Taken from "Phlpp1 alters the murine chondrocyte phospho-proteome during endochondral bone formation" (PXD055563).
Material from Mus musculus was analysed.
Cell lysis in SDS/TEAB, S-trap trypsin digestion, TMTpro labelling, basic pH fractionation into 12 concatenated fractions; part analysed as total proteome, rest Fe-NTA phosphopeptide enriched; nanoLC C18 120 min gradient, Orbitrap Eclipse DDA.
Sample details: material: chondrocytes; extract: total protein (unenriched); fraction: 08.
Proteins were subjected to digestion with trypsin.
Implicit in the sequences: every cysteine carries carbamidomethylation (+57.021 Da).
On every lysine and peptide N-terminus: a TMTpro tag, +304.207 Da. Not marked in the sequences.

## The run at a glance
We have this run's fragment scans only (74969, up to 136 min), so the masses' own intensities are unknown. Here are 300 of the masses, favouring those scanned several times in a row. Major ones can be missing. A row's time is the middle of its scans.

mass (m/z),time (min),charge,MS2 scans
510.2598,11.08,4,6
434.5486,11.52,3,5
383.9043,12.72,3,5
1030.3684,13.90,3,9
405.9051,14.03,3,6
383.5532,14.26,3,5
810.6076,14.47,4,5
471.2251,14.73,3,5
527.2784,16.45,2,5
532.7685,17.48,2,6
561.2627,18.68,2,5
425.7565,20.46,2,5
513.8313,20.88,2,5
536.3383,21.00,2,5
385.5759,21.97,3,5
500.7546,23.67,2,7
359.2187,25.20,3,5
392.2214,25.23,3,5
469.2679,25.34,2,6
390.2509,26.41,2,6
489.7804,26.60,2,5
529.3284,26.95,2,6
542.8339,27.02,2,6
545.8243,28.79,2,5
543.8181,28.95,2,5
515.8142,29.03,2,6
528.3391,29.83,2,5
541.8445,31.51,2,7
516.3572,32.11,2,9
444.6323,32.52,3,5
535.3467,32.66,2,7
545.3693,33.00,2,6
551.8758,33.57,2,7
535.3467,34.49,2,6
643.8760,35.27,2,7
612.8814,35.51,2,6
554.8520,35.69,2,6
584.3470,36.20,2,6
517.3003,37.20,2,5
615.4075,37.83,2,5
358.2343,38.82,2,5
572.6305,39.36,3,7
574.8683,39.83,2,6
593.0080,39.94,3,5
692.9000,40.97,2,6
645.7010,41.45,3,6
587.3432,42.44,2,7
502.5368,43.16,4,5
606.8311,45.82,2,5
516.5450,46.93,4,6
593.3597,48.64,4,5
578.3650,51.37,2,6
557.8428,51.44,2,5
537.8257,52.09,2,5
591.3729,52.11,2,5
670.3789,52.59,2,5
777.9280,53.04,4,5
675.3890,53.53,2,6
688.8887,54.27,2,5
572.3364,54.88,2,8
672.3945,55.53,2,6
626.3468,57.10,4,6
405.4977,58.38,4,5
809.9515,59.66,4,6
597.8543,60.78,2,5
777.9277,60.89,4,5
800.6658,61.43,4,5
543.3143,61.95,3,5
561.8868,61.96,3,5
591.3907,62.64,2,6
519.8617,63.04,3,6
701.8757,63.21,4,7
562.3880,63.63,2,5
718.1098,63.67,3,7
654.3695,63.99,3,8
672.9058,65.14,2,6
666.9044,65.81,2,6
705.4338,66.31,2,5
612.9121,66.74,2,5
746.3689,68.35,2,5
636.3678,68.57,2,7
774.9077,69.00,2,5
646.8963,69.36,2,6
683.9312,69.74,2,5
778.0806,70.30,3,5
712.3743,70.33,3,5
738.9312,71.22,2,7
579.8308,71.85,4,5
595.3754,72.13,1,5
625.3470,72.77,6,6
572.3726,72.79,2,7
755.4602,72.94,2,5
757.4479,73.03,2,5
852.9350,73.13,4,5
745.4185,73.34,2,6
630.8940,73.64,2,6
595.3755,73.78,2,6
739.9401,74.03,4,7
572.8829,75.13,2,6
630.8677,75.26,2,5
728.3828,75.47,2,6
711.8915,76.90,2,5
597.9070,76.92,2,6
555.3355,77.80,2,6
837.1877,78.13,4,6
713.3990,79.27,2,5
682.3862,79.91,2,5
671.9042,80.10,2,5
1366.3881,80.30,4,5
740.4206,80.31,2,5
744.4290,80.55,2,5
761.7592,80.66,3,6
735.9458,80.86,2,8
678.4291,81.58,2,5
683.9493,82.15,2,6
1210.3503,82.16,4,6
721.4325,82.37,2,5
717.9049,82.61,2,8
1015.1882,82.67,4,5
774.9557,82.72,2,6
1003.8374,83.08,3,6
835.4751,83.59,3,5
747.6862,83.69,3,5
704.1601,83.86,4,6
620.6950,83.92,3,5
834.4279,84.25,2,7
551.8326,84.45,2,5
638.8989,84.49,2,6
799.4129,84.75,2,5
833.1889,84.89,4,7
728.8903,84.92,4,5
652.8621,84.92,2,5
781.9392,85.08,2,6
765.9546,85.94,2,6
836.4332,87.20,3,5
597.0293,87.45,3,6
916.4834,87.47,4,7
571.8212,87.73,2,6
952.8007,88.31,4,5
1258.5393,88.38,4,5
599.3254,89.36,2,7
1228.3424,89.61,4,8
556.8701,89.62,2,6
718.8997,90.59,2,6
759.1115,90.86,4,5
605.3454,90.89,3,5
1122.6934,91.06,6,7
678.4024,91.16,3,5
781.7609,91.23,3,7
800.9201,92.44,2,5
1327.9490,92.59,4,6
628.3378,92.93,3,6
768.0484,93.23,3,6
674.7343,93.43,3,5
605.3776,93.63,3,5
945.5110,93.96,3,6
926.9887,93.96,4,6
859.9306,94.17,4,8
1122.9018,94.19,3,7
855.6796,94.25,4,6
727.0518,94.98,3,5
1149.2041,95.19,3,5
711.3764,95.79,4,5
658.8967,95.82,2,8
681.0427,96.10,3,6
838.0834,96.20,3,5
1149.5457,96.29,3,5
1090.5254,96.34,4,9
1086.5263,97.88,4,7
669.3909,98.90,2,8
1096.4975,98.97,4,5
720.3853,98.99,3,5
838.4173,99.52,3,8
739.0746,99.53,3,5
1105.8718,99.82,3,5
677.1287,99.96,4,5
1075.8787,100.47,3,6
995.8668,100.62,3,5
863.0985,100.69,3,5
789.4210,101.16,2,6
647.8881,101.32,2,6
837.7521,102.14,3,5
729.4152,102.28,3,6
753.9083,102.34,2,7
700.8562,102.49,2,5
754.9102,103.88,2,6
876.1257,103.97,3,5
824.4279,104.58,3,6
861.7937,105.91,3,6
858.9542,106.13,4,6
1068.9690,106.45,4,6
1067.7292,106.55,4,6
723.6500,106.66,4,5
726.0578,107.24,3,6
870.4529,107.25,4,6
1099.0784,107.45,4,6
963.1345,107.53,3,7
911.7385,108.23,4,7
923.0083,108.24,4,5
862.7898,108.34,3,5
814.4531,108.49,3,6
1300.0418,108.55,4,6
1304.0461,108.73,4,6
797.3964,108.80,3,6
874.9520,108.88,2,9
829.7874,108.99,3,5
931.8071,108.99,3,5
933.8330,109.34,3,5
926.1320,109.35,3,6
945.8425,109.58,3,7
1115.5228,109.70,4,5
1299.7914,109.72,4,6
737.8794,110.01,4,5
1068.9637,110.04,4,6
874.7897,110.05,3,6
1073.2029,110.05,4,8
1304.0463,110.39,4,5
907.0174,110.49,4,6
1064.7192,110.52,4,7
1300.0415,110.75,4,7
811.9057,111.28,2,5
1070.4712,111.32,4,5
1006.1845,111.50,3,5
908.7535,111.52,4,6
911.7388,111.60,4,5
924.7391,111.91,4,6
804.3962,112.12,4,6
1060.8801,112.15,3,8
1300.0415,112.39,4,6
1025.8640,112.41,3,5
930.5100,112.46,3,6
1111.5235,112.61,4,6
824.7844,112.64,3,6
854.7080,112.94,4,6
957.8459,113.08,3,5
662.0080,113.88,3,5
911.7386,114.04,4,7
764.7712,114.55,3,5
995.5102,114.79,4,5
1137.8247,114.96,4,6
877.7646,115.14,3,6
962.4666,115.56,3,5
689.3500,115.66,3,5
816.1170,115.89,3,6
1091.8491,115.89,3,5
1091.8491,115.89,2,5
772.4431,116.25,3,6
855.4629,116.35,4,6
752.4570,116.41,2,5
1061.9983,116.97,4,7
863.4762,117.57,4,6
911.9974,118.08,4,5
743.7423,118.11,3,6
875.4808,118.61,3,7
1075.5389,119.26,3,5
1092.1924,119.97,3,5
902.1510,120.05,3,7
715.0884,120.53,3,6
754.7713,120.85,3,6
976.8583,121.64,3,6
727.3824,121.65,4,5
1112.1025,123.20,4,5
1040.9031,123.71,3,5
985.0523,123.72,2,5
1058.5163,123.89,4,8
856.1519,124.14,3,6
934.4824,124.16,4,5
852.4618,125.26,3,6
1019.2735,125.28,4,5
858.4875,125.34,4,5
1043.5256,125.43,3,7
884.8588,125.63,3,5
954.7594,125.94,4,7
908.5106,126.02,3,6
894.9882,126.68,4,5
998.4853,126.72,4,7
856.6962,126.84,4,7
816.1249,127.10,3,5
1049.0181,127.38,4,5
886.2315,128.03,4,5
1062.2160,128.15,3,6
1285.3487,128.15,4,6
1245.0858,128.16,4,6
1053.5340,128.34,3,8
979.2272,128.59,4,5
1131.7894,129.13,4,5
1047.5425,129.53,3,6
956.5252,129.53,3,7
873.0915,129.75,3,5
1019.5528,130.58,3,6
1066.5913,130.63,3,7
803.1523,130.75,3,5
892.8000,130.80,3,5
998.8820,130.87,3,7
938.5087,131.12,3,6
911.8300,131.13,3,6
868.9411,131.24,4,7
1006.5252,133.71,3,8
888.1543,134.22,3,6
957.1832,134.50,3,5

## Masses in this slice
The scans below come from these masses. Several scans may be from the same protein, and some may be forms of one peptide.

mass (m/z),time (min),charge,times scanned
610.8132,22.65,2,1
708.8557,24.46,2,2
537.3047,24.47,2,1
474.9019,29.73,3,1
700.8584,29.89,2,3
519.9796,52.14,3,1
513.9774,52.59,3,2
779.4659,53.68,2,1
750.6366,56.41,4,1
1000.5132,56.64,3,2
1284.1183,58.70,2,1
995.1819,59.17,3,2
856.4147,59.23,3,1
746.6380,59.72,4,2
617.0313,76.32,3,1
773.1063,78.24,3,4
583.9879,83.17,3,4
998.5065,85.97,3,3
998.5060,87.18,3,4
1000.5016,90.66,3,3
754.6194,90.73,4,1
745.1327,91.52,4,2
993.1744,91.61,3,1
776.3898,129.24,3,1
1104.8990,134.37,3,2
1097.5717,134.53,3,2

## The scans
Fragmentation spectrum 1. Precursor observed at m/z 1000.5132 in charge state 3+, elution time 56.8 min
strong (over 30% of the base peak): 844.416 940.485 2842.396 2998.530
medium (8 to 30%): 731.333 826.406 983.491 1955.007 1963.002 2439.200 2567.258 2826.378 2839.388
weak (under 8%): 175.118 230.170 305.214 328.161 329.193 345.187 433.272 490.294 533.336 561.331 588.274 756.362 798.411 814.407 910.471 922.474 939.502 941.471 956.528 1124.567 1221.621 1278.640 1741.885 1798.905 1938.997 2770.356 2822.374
Candidate sequences: {"QGAPGASGDRGPP[+15.9949]GPVGPPGLTGPAGEP[+15.9949]GR": "30%", "none of these": "70%"}
Interpreted peaks: 175.12 y1 +R, 345.19 y3 +P[+15.9949]G, 756.36 y8, 1124.57 y12, 1221.62 y13 +P, 1278.64 y14 +G, 1741.89 y19, 1798.91 y20 +G, 1955.01 y21 +R, 2439.20 y27, 2567.26 y29 +GA, 433.27 b1 +Q, 490.29 b2 +G, 561.33 b3 +A, 328.16 y3-NH3, 814.41 y18-NH3++, 533.34 a3, 305.21 whole tag

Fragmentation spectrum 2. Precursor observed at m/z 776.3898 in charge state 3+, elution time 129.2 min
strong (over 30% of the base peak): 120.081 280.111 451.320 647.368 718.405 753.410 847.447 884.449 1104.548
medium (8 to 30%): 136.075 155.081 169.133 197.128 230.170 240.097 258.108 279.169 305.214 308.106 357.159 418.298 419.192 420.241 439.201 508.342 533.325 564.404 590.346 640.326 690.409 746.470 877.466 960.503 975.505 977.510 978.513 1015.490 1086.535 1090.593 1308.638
Candidate sequences: {"DIGGAEQEFGVDIGPVCFL": "99%"}
Interpreted peaks: 279.17 y2 +FL, 439.20 y3 +C, 420.24 b1 +D, 533.33 b2 +I, 590.35 b3 +G, 647.37 b4 +G, 718.41 b5 +A, 847.45 b6 +E, 975.51 b7 +Q, 1104.55 b8 +E, 1308.64 b10 +FG, 1086.54 b8-H2O, 690.41 a5, 155.08 int(GP), 169.13 int(PV-CO), 197.13 int(PV), 240.10 int(EQ-H2O), 258.11 int(EQ), 280.11 int(CF-CO), 308.11 int(CF), 357.16 int(PVC), 419.19 int(FGVD), 120.08 imm F, 305.21 whole tag

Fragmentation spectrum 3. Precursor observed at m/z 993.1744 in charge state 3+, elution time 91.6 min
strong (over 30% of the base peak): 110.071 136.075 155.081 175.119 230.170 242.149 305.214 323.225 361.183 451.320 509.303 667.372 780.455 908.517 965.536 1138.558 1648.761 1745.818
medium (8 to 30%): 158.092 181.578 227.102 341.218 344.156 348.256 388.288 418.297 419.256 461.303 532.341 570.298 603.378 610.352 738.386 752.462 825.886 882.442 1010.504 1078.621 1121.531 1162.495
Candidate sequences: {"GFTGLQGLPGPPGPSGDQGASGPAGPSGPR": "99%"}
Interpreted peaks: 175.12 y1 +R, 570.30 y6, 738.39 y8 +PA, 882.44 y10 +SG, 1010.50 y12 +GA, 1138.56 y13 +Q, 1648.76 y19, 1745.82 y20 +P, 509.30 b2 +GF, 610.35 b3 +T, 667.37 b4 +G, 780.46 b5 +L, 908.52 b6 +Q, 965.54 b7 +G, 1078.62 b8 +L, 158.09 y1-NH3, 361.18 y8-NH3++, 1121.53 y13-NH3, 752.46 a5, 155.08 int(PG), 242.15 int(LQ), 344.16 int(QGAS), 305.21 whole tag

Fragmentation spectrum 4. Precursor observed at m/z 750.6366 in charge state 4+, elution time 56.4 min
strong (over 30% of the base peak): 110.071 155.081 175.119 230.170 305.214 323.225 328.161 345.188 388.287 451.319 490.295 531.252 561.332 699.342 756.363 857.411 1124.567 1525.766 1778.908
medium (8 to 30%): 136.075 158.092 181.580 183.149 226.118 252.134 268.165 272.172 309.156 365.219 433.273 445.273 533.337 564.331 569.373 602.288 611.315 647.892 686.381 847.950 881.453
Candidate sequences: {"QGAP[+15.9949]GASGDRGPPGPVGPPGLTGPAGEP[+15.9949]GR": "20%", "QGAPGASGDRGPP[+15.9949]GPVGPPGLTGPAGEP[+15.9949]GR": "15%", "none of these": "65%"}
Too few site-determining ions to place the modification firmly.
Interpreted peaks for the leading candidate: 175.12 y1 +R, 345.19 y3 +P[+15.9949]G, 531.25 y5 +GE, 602.29 y6 +A, 699.34 y7 +P, 756.36 y8 +G, 857.41 y9 +T, 1124.57 y12 +PGL, 611.32 y13++ +P, 433.27 b1 +Q, 490.30 b2 +G, 561.33 b3 +A, 1525.77 b14, 1778.91 b17 +PVG, 158.09 y1-NH3, 328.16 y3-NH3, 881.45 b17-NH3++, 533.34 a3, 155.08 int(GP), 226.12 int(GPA), 252.13 int(GPP), 268.17 int(PGL), 309.16 int(GPPG), 365.22 int(PPGL), 305.21 whole tag

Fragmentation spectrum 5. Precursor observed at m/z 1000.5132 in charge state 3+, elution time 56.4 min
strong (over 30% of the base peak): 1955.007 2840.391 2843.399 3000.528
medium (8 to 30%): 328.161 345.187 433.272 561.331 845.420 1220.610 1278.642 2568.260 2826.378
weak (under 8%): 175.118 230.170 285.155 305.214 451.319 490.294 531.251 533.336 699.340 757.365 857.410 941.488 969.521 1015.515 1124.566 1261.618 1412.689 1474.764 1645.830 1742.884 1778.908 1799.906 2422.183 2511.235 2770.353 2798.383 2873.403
Candidate sequences: {"QGAPGASGDRGPP[+15.9949]GPVGPPGLTGPAGEP[+15.9949]GR": "20%", "QGAP[+15.9949]GASGDRGPPGPVGPPGLTGPAGEP[+15.9949]GR": "20%", "none of these": "60%"}
Too few site-determining ions to place the modification firmly.
Interpreted peaks for the leading candidate: 175.12 y1 +R, 345.19 y3 +P[+15.9949]G, 531.25 y5 +GE, 699.34 y7 +PA, 857.41 y9 +TG, 1124.57 y12 +PGL, 1278.64 y14 +GP, 1474.76 y16 +PV, 1955.01 y21, 433.27 b1 +Q, 490.29 b2 +G, 561.33 b3 +A, 1778.91 b17, 1015.52 b20++ +PPG, 328.16 y3-NH3, 1261.62 y14-NH3, 2422.18 y27-NH3, 533.34 a3, 305.21 whole tag

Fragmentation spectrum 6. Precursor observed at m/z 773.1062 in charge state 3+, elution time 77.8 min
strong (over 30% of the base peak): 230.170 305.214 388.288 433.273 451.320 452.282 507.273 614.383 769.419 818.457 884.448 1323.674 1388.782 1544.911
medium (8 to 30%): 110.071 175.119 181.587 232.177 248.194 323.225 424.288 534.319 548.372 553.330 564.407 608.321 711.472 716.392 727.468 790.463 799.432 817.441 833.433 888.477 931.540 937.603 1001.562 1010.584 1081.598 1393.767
Candidate sequences: {"FTYTALKDGCTK": "99%"}
Interpreted peaks: 451.32 y1 +K, 769.42 y4 +GCT, 884.45 y5 +D, 452.28 b1 +F, 553.33 b2 +T, 716.39 b3 +Y, 817.44 b4 +T, 888.48 b5 +A, 1001.56 b6 +L, 799.43 b4-H2O, 424.29 a1, 305.21 whole tag

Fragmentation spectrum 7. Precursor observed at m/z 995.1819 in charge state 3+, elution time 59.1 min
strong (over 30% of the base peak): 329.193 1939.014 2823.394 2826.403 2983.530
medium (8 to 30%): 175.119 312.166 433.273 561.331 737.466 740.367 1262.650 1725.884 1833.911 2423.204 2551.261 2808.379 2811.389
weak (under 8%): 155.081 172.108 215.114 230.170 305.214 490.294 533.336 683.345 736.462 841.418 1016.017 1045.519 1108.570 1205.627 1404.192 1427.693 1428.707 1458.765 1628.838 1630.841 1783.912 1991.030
Candidate sequences: {"QGAPGASGDRGPP[+15.9949]GPVGPPGLTGPAGEPGR": "70%", "none of these": "30%"}
Interpreted peaks: 175.12 y1 +R, 329.19 y3 +PG, 683.35 y7, 740.37 y8 +G, 841.42 y9 +T, 1108.57 y12 +PGL, 1205.63 y13 +P, 1262.65 y14 +G, 1458.77 y16 +PV, 1628.84 y18 +P[+15.9949]G, 1725.88 y19 +P, 1939.01 y21 +RG, 2423.20 y27, 2551.26 y29 +GA, 433.27 b1 +Q, 490.29 b2 +G, 561.33 b3 +A, 1045.52 b9, 215.11 y2-NH3, 312.17 y3-NH3, 533.34 a3, 2983.53 p, 155.08 int(PG), 305.21 whole tag

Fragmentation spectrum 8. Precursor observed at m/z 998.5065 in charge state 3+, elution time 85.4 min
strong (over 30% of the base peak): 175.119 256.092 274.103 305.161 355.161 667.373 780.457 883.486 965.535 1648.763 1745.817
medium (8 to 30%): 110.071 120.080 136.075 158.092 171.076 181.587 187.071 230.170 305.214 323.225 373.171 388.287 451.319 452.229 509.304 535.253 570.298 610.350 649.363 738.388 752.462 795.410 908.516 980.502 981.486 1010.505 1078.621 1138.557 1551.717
Compared with scan 3, this peptide measures about 16.00 Da heavier. The peaks in common include scan 3's b8, y1, y6, y8, y12, y13, y19 and y20.
Candidate sequences: {"GFTGLQGLP[+15.9949]GPPGPSGDQGASGPAGPSGPR": "60%", "GFTGLQGLPGPP[+15.9949]GPSGDQGASGPAGPSGPR": "10%", "none of these": "30%"}
Too few site-determining ions to place the modification firmly.
Interpreted peaks for the leading candidate: 175.12 y1 +R, 570.30 y6, 738.39 y8 +PA, 795.41 y9 +G, 1010.51 y12 +GAS, 1138.56 y13 +Q, 1551.72 y18, 1648.76 y19 +P, 1745.82 y20 +P, 509.30 b2 +GF, 610.35 b3 +T, 667.37 b4 +G, 780.46 b5 +L, 908.52 b6 +Q, 965.54 b7 +G, 1078.62 b8 +L, 158.09 y1-NH3, 649.36 b4-H2O, 752.46 a5, 171.08 int(P[+15.9949]G), 120.08 imm F, 305.21 whole tag

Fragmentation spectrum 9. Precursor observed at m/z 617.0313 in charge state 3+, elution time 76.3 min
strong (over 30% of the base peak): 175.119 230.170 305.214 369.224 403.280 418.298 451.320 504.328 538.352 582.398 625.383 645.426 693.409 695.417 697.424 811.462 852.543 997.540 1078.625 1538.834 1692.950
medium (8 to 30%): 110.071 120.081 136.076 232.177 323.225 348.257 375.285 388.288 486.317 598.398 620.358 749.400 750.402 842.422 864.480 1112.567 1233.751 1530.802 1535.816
Candidate sequences: {"KN[+0.9840]WWSSK": "99%"}
Interpreted peaks: 451.32 y1 +K, 538.35 y2 +S, 625.38 y3 +S, 811.46 y4 +W, 997.54 y5 +W, 1112.57 y6 +N[+0.9840], 852.54 b2 +KN[+0.9840], 305.21 whole tag

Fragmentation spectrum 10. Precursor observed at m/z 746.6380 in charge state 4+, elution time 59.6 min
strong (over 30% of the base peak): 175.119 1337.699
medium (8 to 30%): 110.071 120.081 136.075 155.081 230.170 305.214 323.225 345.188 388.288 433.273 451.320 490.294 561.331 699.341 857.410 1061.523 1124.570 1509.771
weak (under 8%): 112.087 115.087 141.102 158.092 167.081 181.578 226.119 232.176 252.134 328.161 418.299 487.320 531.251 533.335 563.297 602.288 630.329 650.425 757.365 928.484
Candidate sequences: {"QGAPGASGDRGPPGPVGPPGLTGPAGEP[+15.9949]GR": "40%", "none of these": "60%"}
Interpreted peaks: 175.12 y1 +R, 345.19 y3 +P[+15.9949]G, 531.25 y5 +GE, 602.29 y6 +A, 699.34 y7 +P, 857.41 y9 +TG, 1124.57 y12 +PGL, 433.27 b1 +Q, 490.29 b2 +G, 561.33 b3 +A, 1509.77 b14, 158.09 y1-NH3, 328.16 y3-NH3, 533.34 a3, 155.08 int(PG), 226.12 int(GAP), 252.13 int(GPP), 112.09 imm R-NH3, 305.21 whole tag

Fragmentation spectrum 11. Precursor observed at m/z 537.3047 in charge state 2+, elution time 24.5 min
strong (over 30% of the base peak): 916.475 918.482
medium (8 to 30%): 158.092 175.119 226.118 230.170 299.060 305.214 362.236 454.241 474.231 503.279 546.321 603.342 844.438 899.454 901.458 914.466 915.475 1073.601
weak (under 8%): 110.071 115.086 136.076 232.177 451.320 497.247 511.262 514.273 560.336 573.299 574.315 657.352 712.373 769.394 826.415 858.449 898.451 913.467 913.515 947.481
Candidate sequences: {"GPSGPAGAR": "98%"}
Interpreted peaks: 175.12 y1 +R, 712.37 y8, 362.24 b1 +G, 546.32 b3 +PS, 603.34 b4 +G, 158.09 y1-NH3, 454.24 y5-NH3, 511.26 y6-NH3, 1073.60 p, 305.21 whole tag

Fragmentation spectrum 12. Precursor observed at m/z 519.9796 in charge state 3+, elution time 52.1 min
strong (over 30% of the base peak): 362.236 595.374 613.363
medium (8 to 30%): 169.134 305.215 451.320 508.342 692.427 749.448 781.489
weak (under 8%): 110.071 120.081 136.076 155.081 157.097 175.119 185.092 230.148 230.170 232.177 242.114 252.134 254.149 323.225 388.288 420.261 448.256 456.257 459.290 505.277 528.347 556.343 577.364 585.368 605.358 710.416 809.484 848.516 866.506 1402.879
Candidate sequences: {"GPPGPVGPSGK": "99%"}
Interpreted peaks: 451.32 y1 +K, 508.34 y2 +G, 595.37 y3 +S, 692.43 y4 +P, 749.45 y5 +G, 848.52 y6 +V, 362.24 b1 +G, 459.29 b2 +P, 556.34 b3 +P, 613.36 b4 +G, 710.42 b5 +P, 809.48 b6 +V, 866.51 b7 +G, 577.36 y3-H2O, 528.35 a3, 585.37 a4, 781.49 a6, 155.08 int(PG), 157.10 int(VG), 185.09 int(PS), 242.11 int(GPS), 252.13 int(PPG), 254.15 int(GPV), 448.26 int(PPGPV), 505.28 int(PPGPVG), 305.22 whole tag

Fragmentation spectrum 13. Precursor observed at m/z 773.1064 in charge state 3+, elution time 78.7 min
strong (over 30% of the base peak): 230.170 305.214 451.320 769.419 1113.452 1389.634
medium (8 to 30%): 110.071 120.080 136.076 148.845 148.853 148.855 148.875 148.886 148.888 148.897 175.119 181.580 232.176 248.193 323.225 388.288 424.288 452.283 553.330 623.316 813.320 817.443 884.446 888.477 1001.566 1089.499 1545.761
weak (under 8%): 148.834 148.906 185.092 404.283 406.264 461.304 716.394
The same precursor as scan 6. Shared peaks include scan 6's b2, b3, b4, b5, b6, y1, y4 and y5.
Candidate sequences: {"FTYTALKDGCTK": "99%"}
Interpreted peaks: 451.32 y1 +K, 769.42 y4 +GCT, 884.45 y5 +D, 452.28 b1 +F, 553.33 b2 +T, 716.39 b3 +Y, 817.44 b4 +T, 888.48 b5 +A, 1001.57 b6 +L, 424.29 a1, 120.08 imm F, 136.08 imm Y, 305.21 whole tag

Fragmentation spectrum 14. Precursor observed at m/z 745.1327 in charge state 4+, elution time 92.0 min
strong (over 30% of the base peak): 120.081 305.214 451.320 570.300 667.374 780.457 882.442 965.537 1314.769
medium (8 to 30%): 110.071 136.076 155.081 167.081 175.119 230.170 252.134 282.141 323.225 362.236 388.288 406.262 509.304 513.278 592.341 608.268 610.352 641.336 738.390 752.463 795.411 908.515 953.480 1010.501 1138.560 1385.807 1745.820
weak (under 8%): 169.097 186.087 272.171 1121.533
The same neutral mass as scan 3, at another charge and at about the same time. The peaks in common include scan 3's b7, y1, y6, y8, y10, y12, y13 and y20.
Candidate sequences: {"GFTGLQGLPGPPGPSGDQGASGPAGPSGPR": "99%"}
Interpreted peaks: 175.12 y1 +R, 272.17 y2 +P, 513.28 y5 +PSG, 570.30 y6 +G, 641.34 y7 +A, 738.39 y8 +P, 795.41 y9 +G, 882.44 y10 +S, 953.48 y11 +A, 1010.50 y12 +G, 1138.56 y13 +Q, 1745.82 y20, 362.24 b1 +G, 509.30 b2 +F, 610.35 b3 +T, 667.37 b4 +G, 780.46 b5 +L, 908.52 b6 +Q, 965.54 b7 +G, 1121.53 y13-NH3, 592.34 b3-H2O, 752.46 a5, 155.08 int(PG), 169.10 int(PA), 186.09 int(QG), 252.13 int(PGP), 120.08 imm F, 305.21 whole tag

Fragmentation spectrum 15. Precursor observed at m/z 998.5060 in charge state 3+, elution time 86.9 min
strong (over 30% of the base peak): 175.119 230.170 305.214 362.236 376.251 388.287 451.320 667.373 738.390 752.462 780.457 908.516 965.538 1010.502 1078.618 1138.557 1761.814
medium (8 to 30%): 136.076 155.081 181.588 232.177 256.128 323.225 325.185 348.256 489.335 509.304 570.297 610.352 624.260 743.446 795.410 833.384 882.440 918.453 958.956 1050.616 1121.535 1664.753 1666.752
Compared with scan 14, this peptide measures about 15.99 Da heavier. Recurring here: that scan's b7, y1, y6, y8, y9, y10, y12 and y13. Shifted by that mass: that scan's y20 to 1761.81.
Candidate sequences: {"GFTGLQGLPGPP[+15.9949]GPSGDQGASGPAGPSGPR": "50%", "GFTGLQGLP[+15.9949]GPPGPSGDQGASGPAGPSGPR": "15%", "none of these": "35%"}
Too few site-determining ions to place the modification firmly.
Interpreted peaks for the leading candidate: 175.12 y1 +R, 570.30 y6, 738.39 y8 +PA, 795.41 y9 +G, 882.44 y10 +S, 1010.50 y12 +GA, 1138.56 y13 +Q, 1664.75 y19, 1761.81 y20 +P, 362.24 b1 +G, 509.30 b2 +F, 610.35 b3 +T, 667.37 b4 +G, 780.46 b5 +L, 908.52 b6 +Q, 965.54 b7 +G, 1078.62 b8 +L, 1121.54 y13-NH3, 752.46 a5, 155.08 int(PG), 325.19 int(GLPG), 305.21 whole tag

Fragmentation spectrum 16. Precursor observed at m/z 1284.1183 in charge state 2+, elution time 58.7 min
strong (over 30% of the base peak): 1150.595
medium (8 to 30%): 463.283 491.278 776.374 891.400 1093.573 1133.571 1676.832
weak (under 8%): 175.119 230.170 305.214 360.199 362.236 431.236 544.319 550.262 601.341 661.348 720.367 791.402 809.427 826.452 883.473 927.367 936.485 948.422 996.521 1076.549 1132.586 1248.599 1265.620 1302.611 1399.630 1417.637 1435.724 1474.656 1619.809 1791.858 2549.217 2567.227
Candidate sequences: {"GEP[+15.9949]GDDGPSGLDGPP[+15.9949]GPQGLAGQR": "75%", "none of these": "25%"}
Interpreted peaks: 175.12 y1 +R, 360.20 y3 +GQ, 431.24 y4 +A, 544.32 y5 +L, 601.34 y6 +G, 826.45 y8 +PQ, 883.47 y9 +G, 996.52 y10 +P[+15.9949], 1093.57 y11 +P, 1150.60 y12 +G, 1265.62 y13 +D, 1435.72 y15 +GL, 1619.81 y17 +PS, 1676.83 y18 +G, 1791.86 y19 +D, 362.24 b1 +G, 491.28 b2 +E, 661.35 b4 +P[+15.9949]G, 776.37 b5 +D, 891.40 b6 +D, 948.42 b7 +G, 1302.61 b11, 1417.64 b12 +D, 1474.66 b13 +G, 809.43 y8-NH3, 1076.55 y11-NH3, 1133.57 y12-NH3, 1248.60 y13-NH3, 1399.63 b12-H2O, 463.28 a2, 2567.23 p, 550.26 int(PP[+15.9949]GPQG), 305.21 whole tag

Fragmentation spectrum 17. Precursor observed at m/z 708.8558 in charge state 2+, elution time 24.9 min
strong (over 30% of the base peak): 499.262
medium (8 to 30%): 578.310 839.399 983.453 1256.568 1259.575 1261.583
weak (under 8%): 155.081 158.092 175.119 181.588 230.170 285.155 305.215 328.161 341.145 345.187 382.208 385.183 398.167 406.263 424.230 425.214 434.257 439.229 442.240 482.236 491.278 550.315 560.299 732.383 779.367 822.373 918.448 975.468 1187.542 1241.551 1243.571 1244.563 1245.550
Candidate sequences: {"EGSPGADGPP[+15.9949]GR": "75%", "none of these": "25%"}
Interpreted peaks: 175.12 y1 +R, 345.19 y3 +P[+15.9949]G, 442.24 y4 +P, 499.26 y5 +G, 839.40 y9, 983.45 y11 +GS, 434.26 b1 +E, 491.28 b2 +G, 578.31 b3 +S, 732.38 b5 +PG, 918.45 b7 +AD, 975.47 b8 +G, 158.09 y1-NH3, 328.16 y3-NH3, 424.23 y4-H2O, 425.21 y4-NH3, 482.24 y5-NH3, 822.37 y9-NH3, 560.30 b3-H2O, 406.26 a1, 550.32 a3, 155.08 int(PG), 341.15 int(PGAD), 398.17 int(PGADG), 305.22 whole tag

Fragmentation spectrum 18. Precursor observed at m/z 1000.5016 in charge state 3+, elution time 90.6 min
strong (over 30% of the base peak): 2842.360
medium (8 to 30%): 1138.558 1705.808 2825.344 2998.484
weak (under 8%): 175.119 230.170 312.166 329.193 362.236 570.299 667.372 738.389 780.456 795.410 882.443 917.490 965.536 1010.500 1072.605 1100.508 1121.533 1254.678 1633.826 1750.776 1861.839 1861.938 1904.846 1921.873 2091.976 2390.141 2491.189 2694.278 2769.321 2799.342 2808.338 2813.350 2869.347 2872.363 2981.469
Relative to scan 14, this peptide measures about 21.98 Da heavier. The peaks in common include that scan's b7, y1, y6, y8, y9, y10, y12 and y13.
Candidate sequences: {"GFTGLQGLPGPPGPSGDQGASGPAGPSGPR with a sodium ion in place of a proton (+21.982 Da); the site is not settled": "90%"}
Interpreted peaks: 175.12 y1 +R, 329.19 y3 +GP, 570.30 y6 +GPS, 738.39 y8 +PA, 795.41 y9 +G, 882.44 y10 +S, 1010.50 y12 +GA, 1138.56 y13 +Q, 1921.87 y22, 2091.98 y24 +GL, 2390.14 y27 +GLQ, 2491.19 y28 +T, 362.24 b1 +G, 667.37 b4 +FTG, 780.46 b5 +L, 965.54 b7 +QG, 1861.94 b17, 312.17 y3-NH3, 1121.53 y13-NH3, 1750.78 y20-NH3, 1904.85 y22-NH3, 2808.34 b29-NH3

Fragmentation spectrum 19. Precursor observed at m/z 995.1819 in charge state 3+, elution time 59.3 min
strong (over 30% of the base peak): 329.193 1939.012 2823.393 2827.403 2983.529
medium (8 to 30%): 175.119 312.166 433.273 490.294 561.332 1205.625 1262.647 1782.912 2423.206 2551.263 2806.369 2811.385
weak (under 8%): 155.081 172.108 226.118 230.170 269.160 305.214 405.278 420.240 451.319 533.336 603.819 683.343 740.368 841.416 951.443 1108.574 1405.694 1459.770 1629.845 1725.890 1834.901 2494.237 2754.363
Candidate sequences: {"QGAPGASGDRGPP[+15.9949]GPVGPPGLTGPAGEPGR": "30%", "none of these": "70%"}
Interpreted peaks: 175.12 y1 +R, 329.19 y3 +PG, 683.34 y7, 740.37 y8 +G, 841.42 y9 +T, 1108.57 y12 +PGL, 1205.63 y13 +P, 1262.65 y14 +G, 1725.89 y19, 1782.91 y20 +G, 1939.01 y21 +R, 2423.21 y27, 2494.24 y28 +A, 2551.26 y29 +G, 433.27 b1 +Q, 490.29 b2 +G, 561.33 b3 +A, 312.17 y3-NH3, 405.28 a1, 533.34 a3, 2983.53 p, 155.08 int(PG), 226.12 int(GAP), 305.21 whole tag

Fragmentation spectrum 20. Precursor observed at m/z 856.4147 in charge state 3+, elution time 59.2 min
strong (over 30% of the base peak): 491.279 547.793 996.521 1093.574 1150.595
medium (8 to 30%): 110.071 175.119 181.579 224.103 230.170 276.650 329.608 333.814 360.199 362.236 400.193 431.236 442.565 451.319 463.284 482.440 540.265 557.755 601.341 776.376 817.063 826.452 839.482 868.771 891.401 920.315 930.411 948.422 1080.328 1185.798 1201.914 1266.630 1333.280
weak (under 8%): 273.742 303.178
Candidate sequences: {"GEP[+15.9949]GDDGPSGLDGPP[+15.9949]GPQGLAGQR": "70%", "none of these": "30%"}
Interpreted peaks: 175.12 y1 +R, 303.18 y2 +Q, 360.20 y3 +G, 431.24 y4 +A, 601.34 y6 +GL, 826.45 y8 +PQ, 996.52 y10 +P[+15.9949]G, 1093.57 y11 +P, 1150.60 y12 +G, 362.24 b1 +G, 491.28 b2 +E, 776.38 b5 +P[+15.9949]GD, 891.40 b6 +D, 948.42 b7 +G, 930.41 b7-H2O, 463.28 a2

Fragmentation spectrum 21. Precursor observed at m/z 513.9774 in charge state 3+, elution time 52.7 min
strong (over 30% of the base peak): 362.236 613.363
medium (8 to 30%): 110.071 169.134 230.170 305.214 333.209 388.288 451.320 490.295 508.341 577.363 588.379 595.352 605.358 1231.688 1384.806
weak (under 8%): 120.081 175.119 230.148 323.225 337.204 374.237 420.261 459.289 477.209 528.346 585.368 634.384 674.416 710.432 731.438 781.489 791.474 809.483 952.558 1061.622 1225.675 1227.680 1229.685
Relative to scan 12, the neutral mass is about 18.01 Da lighter. Shared peaks include scan 12's b1, b2, b4, b6, y1 and y2. Shifted by that mass: scan 12's y3 to 577.36, y4 to 674.42, y5 to 731.44.
Candidate sequences: {"GPPGPVGPS[-18.0106]GK": "90%"}
Interpreted peaks: 451.32 y1 +K, 508.34 y2 +G, 577.36 y3 +S[-18.0106], 674.42 y4 +P, 731.44 y5 +G, 362.24 b1 +G, 459.29 b2 +P, 613.36 b4 +PG, 809.48 b6 +PV, 595.35 b4-H2O, 791.47 b6-H2O, 528.35 a3, 585.37 a4, 781.49 a6, 305.21 whole tag

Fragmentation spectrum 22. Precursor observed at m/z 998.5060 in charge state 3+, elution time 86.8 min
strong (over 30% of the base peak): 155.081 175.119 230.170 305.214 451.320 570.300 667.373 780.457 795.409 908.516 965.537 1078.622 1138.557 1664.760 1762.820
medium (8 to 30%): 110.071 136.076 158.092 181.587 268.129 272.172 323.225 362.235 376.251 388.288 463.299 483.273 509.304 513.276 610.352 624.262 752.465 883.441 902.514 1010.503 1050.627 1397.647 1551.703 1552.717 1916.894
Compared with scan 14, this peptide measures about 15.99 Da heavier. Shared peaks include scan 14's b7, y1, y2, y5, y6, y9, y12 and y13.
Candidate sequences: {"GFTGLQGLPGPP[+15.9949]GPSGDQGASGPAGPSGPR": "70%", "GFTGLQGLP[+15.9949]GPPGPSGDQGASGPAGPSGPR": "15%", "none of these": "15%"}
Too few site-determining ions to place the modification firmly.
Interpreted peaks for the leading candidate: 175.12 y1 +R, 272.17 y2 +P, 513.28 y5 +PSG, 570.30 y6 +G, 795.41 y9 +GPA, 1010.50 y12 +GAS, 1138.56 y13 +Q, 1397.65 y16 +SGD, 1551.70 y18 +GP, 1664.76 y19 +P[+15.9949], 362.24 b1 +G, 509.30 b2 +F, 610.35 b3 +T, 667.37 b4 +G, 780.46 b5 +L, 908.52 b6 +Q, 965.54 b7 +G, 1078.62 b8 +L, 158.09 y1-NH3, 752.47 a5, 1050.63 a8, 155.08 int(PG), 268.13 int(GPP[+15.9949]), 305.21 whole tag, 1552.72 y18 iso1

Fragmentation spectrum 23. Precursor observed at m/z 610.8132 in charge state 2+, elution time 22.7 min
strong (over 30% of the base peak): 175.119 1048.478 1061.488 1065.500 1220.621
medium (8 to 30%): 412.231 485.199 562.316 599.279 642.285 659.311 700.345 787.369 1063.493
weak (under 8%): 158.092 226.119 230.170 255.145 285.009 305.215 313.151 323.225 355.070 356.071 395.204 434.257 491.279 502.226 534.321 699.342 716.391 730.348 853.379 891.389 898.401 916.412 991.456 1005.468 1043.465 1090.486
Candidate sequences: {"Q[+0.9840]GAPGASGDR": "99%"}
Interpreted peaks: 175.12 y1 +R, 659.31 y7, 730.35 y8 +A, 787.37 y9 +G, 434.26 b1 +Q[+0.9840], 491.28 b2 +G, 562.32 b3 +A, 716.39 b5 +PG, 158.09 y1-NH3, 642.29 y7-NH3, 534.32 a3, 1220.62 p, 226.12 int(GAP), 313.15 int(PGAS), 485.20 int(PGASGD), 305.22 whole tag

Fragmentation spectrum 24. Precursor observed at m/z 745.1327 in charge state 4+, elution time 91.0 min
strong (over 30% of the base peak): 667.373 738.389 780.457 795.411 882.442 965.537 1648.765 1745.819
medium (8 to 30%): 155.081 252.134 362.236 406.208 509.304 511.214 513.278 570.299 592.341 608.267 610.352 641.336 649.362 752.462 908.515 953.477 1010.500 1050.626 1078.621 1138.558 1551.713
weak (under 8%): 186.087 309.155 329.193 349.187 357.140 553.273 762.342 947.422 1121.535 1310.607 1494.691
The same precursor as scan 14. Shared peaks include scan 14's y7, y8, y9, y10, y11, y12, y13 and y20.
Candidate sequences: {"GFTGLQGLPGPPGPSGDQGASGPAGPSGPR": "99%"}
Interpreted peaks: 329.19 y3 +GPR, 513.28 y5 +PS, 570.30 y6 +G, 641.34 y7 +A, 738.39 y8 +P, 795.41 y9 +G, 882.44 y10 +S, 953.48 y11 +A, 1010.50 y12 +G, 1138.56 y13 +Q, 1310.61 y15 +GD, 1494.69 y17 +PS, 1551.71 y18 +G, 1648.77 y19 +P, 1745.82 y20 +P, 362.24 b1 +G, 509.30 b2 +F, 610.35 b3 +T, 667.37 b4 +G, 780.46 b5 +L, 908.52 b6 +Q, 965.54 b7 +G, 1078.62 b8 +L, 553.27 y6-NH3, 1121.54 y13-NH3, 592.34 b3-H2O, 649.36 b4-H2O, 752.46 a5, 1050.63 a8, 155.08 int(PG), 186.09 int(QG), 252.13 int(PGP), 309.16 int(GPPG), 349.19 int(PGPP), 357.14 int(PSGD), 406.21 int(PGPPG), 511.21 int(PGPSGD)

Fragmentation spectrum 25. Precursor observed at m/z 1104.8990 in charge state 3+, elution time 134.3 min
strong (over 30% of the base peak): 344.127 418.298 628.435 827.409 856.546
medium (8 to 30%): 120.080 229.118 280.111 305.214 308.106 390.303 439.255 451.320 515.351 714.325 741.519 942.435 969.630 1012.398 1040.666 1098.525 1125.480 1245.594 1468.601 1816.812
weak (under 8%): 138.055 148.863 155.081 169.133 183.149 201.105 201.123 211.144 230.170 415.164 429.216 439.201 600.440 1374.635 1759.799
Candidate sequences: none found

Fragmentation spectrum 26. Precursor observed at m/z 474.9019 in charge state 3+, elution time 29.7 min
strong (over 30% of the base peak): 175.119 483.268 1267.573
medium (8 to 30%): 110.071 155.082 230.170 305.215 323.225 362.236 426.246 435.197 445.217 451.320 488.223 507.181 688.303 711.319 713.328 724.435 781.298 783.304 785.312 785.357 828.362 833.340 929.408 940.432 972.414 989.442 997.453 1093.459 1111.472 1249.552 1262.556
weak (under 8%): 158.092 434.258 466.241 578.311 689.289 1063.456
Candidate sequences: {"EGSPGADGPPGR + a sodium ion in place of a proton (+21.982 Da) (site open)": "40%", "none of these": "60%"}
Interpreted peaks: 175.12 y1 +R, 426.25 y4 +PPG, 483.27 y5 +G, 989.44 y11, 434.26 b1 +E, 578.31 b3 +GS, 940.43 b7, 997.45 b8 +G, 158.09 y1-NH3, 466.24 y5-NH3, 828.36 y9-NH3, 972.41 y11-NH3, 305.22 whole tag

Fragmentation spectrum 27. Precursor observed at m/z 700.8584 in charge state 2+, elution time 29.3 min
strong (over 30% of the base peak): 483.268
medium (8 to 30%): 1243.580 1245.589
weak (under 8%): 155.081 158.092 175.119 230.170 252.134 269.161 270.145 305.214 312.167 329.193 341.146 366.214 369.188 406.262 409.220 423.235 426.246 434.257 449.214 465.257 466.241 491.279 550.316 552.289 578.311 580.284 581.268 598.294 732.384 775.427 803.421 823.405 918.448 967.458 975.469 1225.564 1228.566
Candidate sequences: {"EGSPGADGPPGR": "99%"}
Interpreted peaks: 175.12 y1 +R, 329.19 y3 +PG, 426.25 y4 +P, 483.27 y5 +G, 598.29 y6 +D, 823.41 y9 +PGA, 967.46 y11 +GS, 434.26 b1 +E, 491.28 b2 +G, 578.31 b3 +S, 732.38 b5 +PG, 803.42 b6 +A, 918.45 b7 +D, 975.47 b8 +G, 158.09 y1-NH3, 312.17 y3-NH3, 409.22 y4-NH3, 466.24 y5-NH3, 580.28 y6-H2O, 581.27 y6-NH3, 406.26 a1, 550.32 a3, 775.43 a6, 155.08 int(PG), 252.13 int(GPP), 341.15 int(PGAD), 305.21 whole tag

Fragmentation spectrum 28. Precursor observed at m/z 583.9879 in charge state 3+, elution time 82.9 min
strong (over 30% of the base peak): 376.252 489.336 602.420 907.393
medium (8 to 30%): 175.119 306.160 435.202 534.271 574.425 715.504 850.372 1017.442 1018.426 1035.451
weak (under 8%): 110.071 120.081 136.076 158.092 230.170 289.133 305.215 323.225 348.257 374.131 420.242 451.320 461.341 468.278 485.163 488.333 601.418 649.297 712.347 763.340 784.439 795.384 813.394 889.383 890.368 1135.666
Candidate sequences: {"ALLIQGSNDVEMR": "99%"}
Interpreted peaks: 175.12 y1 +R, 306.16 y2 +M, 435.20 y3 +E, 534.27 y4 +V, 649.30 y5 +D, 763.34 y6 +N, 850.37 y7 +S, 907.39 y8 +G, 1035.45 y9 +Q, 376.25 b1 +A, 489.34 b2 +L, 602.42 b3 +L, 715.50 b4 +I, 158.09 y1-NH3, 289.13 y2-NH3, 889.38 y8-H2O, 890.37 y8-NH3, 1017.44 y9-H2O, 1018.43 y9-NH3, 348.26 a1, 461.34 a2, 574.43 a3, 374.13 int(GSND), 305.22 whole tag

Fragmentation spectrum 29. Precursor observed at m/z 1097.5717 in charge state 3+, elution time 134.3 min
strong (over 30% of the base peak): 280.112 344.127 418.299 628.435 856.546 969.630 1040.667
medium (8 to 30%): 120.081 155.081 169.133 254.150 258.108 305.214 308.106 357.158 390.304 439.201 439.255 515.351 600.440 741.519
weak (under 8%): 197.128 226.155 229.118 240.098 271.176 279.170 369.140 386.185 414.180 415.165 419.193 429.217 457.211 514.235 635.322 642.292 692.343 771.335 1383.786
Relative to scan 2, the neutral mass is about 963.55 Da heavier. The peaks in common include scan 2's y2 and y3. Shifted by that mass: that scan's b1 to 1383.79 (b10 here).
Candidate sequences: {"LPIIDIAPMDIGGAEQEFGVDIGPVCFL": "90%"}
Interpreted peaks: 279.17 y2 +FL, 439.20 y3 +C, 635.32 y5 +PV, 692.34 y6 +G, 418.30 b1 +L, 515.35 b2 +P, 628.44 b3 +I, 741.52 b4 +I, 856.55 b5 +D, 969.63 b6 +I, 1040.67 b7 +A, 1383.79 b10 +PMD, 390.30 a1, 600.44 a3, 155.08 int(GP), 169.13 int(PV-CO), 197.13 int(PV), 229.12 int(ID), 240.10 int(EQ-H2O), 254.15 int(GPV), 258.11 int(EQ), 280.11 int(CF-CO), 308.11 int(CF), 344.13 int(PMD), 357.16 int(PVC), 414.18 int(GPVC), 415.17 int(APMD), 419.19 int(FGVD), 439.26 int(PIID), 457.21 int(PMDI), 514.24 int(PMDIG), 120.08 imm F, 305.21 whole tag

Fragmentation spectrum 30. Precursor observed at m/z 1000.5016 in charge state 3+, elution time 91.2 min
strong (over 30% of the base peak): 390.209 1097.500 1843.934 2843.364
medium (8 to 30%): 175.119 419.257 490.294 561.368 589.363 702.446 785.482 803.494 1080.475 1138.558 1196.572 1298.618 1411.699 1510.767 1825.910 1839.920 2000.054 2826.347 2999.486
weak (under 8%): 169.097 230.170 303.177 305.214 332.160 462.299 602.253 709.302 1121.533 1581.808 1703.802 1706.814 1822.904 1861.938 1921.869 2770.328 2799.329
Candidate sequences: {"GFTGLQGLPGPPGPSGDQGASGPAGPSGPR with a sodium ion in place of a proton (+21.982 Da); the site is not settled": "40%", "none of these": "60%"}
Interpreted peaks: 175.12 y1 +R, 1138.56 y13, 1921.87 y22, 1861.94 b17, 1121.53 y13-NH3, 1843.93 b17-H2O, 2999.49 p, 305.21 whole tag

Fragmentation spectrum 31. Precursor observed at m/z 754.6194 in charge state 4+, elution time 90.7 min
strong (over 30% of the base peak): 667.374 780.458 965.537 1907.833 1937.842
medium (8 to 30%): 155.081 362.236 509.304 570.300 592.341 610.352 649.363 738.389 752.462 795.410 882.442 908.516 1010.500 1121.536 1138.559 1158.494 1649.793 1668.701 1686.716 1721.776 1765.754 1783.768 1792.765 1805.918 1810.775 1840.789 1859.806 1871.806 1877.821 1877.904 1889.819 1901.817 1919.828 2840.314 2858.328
Relative to scan 14, the neutral mass is about 37.95 Da heavier. Recurring here: that scan's b6, b7, y6, y8, y9, y10, y12 and y13. Shifted by that mass: scan 14's y20 to 1783.77.
Candidate sequences: {"GFTGLQGLPGPPGPSGDQGASGPAGPSGPR, carrying a calcium ion in place of two protons (+37.947 Da) at an undetermined site": "90%"}
Interpreted peaks: 570.30 y6, 738.39 y8 +PA, 795.41 y9 +G, 882.44 y10 +S, 1010.50 y12 +GA, 1138.56 y13 +Q, 1686.72 y19, 1783.77 y20 +P, 1840.79 y21 +G, 1937.84 y22 +P, 362.24 b1 +G, 509.30 b2 +F, 610.35 b3 +T, 667.37 b4 +G, 780.46 b5 +L, 908.52 b6 +Q, 965.54 b7 +G, 1877.90 b17, 1121.54 y13-NH3, 1668.70 y19-H2O, 1765.75 y20-H2O, 1919.83 y22-H2O, 592.34 b3-H2O, 649.36 b4-H2O, 752.46 a5, 155.08 int(PG)

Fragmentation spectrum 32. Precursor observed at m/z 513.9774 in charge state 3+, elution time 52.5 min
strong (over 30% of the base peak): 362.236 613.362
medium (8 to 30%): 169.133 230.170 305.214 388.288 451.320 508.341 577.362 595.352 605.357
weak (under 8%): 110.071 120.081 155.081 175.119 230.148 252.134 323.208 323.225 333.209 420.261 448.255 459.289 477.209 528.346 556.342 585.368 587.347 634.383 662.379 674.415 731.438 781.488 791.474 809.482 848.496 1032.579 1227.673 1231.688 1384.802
Same precursor as scan 21 and at about the same time. Shared peaks include scan 21's b2, b4, b6, y1, y2, y3, y4 and y5.
Candidate sequences: {"GPPGPVGPS[-18.0106]GK": "90%"}
Interpreted peaks: 451.32 y1 +K, 508.34 y2 +G, 577.36 y3 +S[-18.0106], 674.42 y4 +P, 731.44 y5 +G, 362.24 b1 +G, 459.29 b2 +P, 556.34 b3 +P, 613.36 b4 +G, 809.48 b6 +PV, 1032.58 b9 +GPS[-18.0106], 595.35 b4-H2O, 791.47 b6-H2O, 848.50 b7-H2O, 528.35 a3, 585.37 a4, 781.49 a6, 155.08 int(PG), 252.13 int(PPG), 448.26 int(PPGPV), 305.21 whole tag

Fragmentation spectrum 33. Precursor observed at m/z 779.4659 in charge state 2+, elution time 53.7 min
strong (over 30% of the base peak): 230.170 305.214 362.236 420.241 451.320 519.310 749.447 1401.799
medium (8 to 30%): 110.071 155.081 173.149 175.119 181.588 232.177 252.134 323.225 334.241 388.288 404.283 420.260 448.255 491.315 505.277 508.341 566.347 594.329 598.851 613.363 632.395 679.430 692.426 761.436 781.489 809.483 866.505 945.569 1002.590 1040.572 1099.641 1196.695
The same neutral mass as scan 12, at another charge, but 2 min later. Recurring here: that scan's b1, b4, b6, b7, y1, y2, y4 and y5.
Candidate sequences: {"GPPGPVGPSGK": "99%"}
Interpreted peaks: 451.32 y1 +K, 508.34 y2 +G, 692.43 y4 +PS, 749.45 y5 +G, 945.57 y7 +PV, 1002.59 y8 +G, 1099.64 y9 +P, 1196.70 y10 +P, 598.85 y10++, 362.24 b1 +G, 613.36 b4 +PPG, 809.48 b6 +PV, 866.51 b7 +G, 491.32 y2-NH3, 334.24 a1, 781.49 a6, 252.13 int(PPG), 448.26 int(PPGPV), 505.28 int(PPGPVG), 305.21 whole tag

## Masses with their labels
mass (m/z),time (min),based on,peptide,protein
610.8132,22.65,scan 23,Q[+0.9840]GAPGASGDR,Col2a1
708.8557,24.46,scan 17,EGSPGADGPP[+15.9949]GR (uncertain),"Col2a1, if the peptide is right"
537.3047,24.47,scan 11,GPSGPAGAR,Col2a1
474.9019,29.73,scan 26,"EGSPGADGPPGR plus a sodium ion in place of a proton (+21.982 Da), site not determined (only a guess)","Col2a1, if the peptide is right"
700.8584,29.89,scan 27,EGSPGADGPPGR,Col2a1
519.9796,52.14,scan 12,GPPGPVGPSGK,Col2a1 (or a close relative)
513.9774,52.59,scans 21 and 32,GPPGPVGPS[-18.0106]GK,Col2a1 (or a close relative)
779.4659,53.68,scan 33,GPPGPVGPSGK,Col2a1 (or a close relative)
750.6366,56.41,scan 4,QGAP[+15.9949]GASGDRGPPGPVGPPGLTGPAGEP[+15.9949]GR (only a guess),"Col2a1, if the peptide is right"
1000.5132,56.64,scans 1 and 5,QGAPGASGDRGPP[+15.9949]GPVGPPGLTGPAGEP[+15.9949]GR (only a guess),"Col2a1, if the peptide is right"
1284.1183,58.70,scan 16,GEP[+15.9949]GDDGPSGLDGPP[+15.9949]GPQGLAGQR (uncertain),"Col2a1, if the peptide is right"
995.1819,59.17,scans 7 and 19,QGAPGASGDRGPP[+15.9949]GPVGPPGLTGPAGEPGR (uncertain),"Col2a1, if the peptide is right"
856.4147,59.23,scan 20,GEP[+15.9949]GDDGPSGLDGPP[+15.9949]GPQGLAGQR (uncertain),"Col2a1, if the peptide is right"
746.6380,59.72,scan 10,QGAPGASGDRGPPGPVGPPGLTGPAGEP[+15.9949]GR (only a guess),"Col2a1, if the peptide is right"
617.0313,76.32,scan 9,KN[+0.9840]WWSSK,Col2a1
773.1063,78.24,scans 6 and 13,FTYTALKDGCTK,Col2a1
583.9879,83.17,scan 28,ALLIQGSNDVEMR,Col2a1
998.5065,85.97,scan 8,GFTGLQGLP[+15.9949]GPPGPSGDQGASGPAGPSGPR (uncertain),"Col2a1, if the peptide is right"
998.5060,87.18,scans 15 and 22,GFTGLQGLPGPP[+15.9949]GPSGDQGASGPAGPSGPR (site uncertain),Col2a1
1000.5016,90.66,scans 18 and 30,GFTGLQGLPGPPGPSGDQGASGPAGPSGPR with a sodium ion in place of a proton (+21.982 Da) (unlocalised),Col2a1
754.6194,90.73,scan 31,"GFTGLQGLPGPPGPSGDQGASGPAGPSGPR plus a calcium ion in place of two protons (+37.947 Da), site not determined",Col2a1
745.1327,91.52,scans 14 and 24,GFTGLQGLPGPPGPSGDQGASGPAGPSGPR,Col2a1
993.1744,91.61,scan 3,GFTGLQGLPGPPGPSGDQGASGPAGPSGPR,Col2a1
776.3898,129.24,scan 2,DIGGAEQEFGVDIGPVCFL,Col2a1
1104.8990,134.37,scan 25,no label,-
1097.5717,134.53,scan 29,LPIIDIAPMDIGGAEQEFGVDIGPVCFL,Col2a1

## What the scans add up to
- Scans 2, 3, 6, 9, 11, 12, 13, 14, 18, 21, 22, 23, 24, 27, 28, 29, 31, 32 and 33: 10 peptides of Collagen alpha-1(II) chain (Col2a1, P28481). These scans cover residues 1007-1016, 1037-1048, 1098-1106, 1134-1174, 1334-1340, 1410-1422, 1429-1440 and 1460-1487 of its 1487 residues. 1 of the peptides could also come from a close relative. Scans 1, 4, 5, 7, 8, 10, 15, 16, 17, 19, 20, 26 and 30 may belong here too.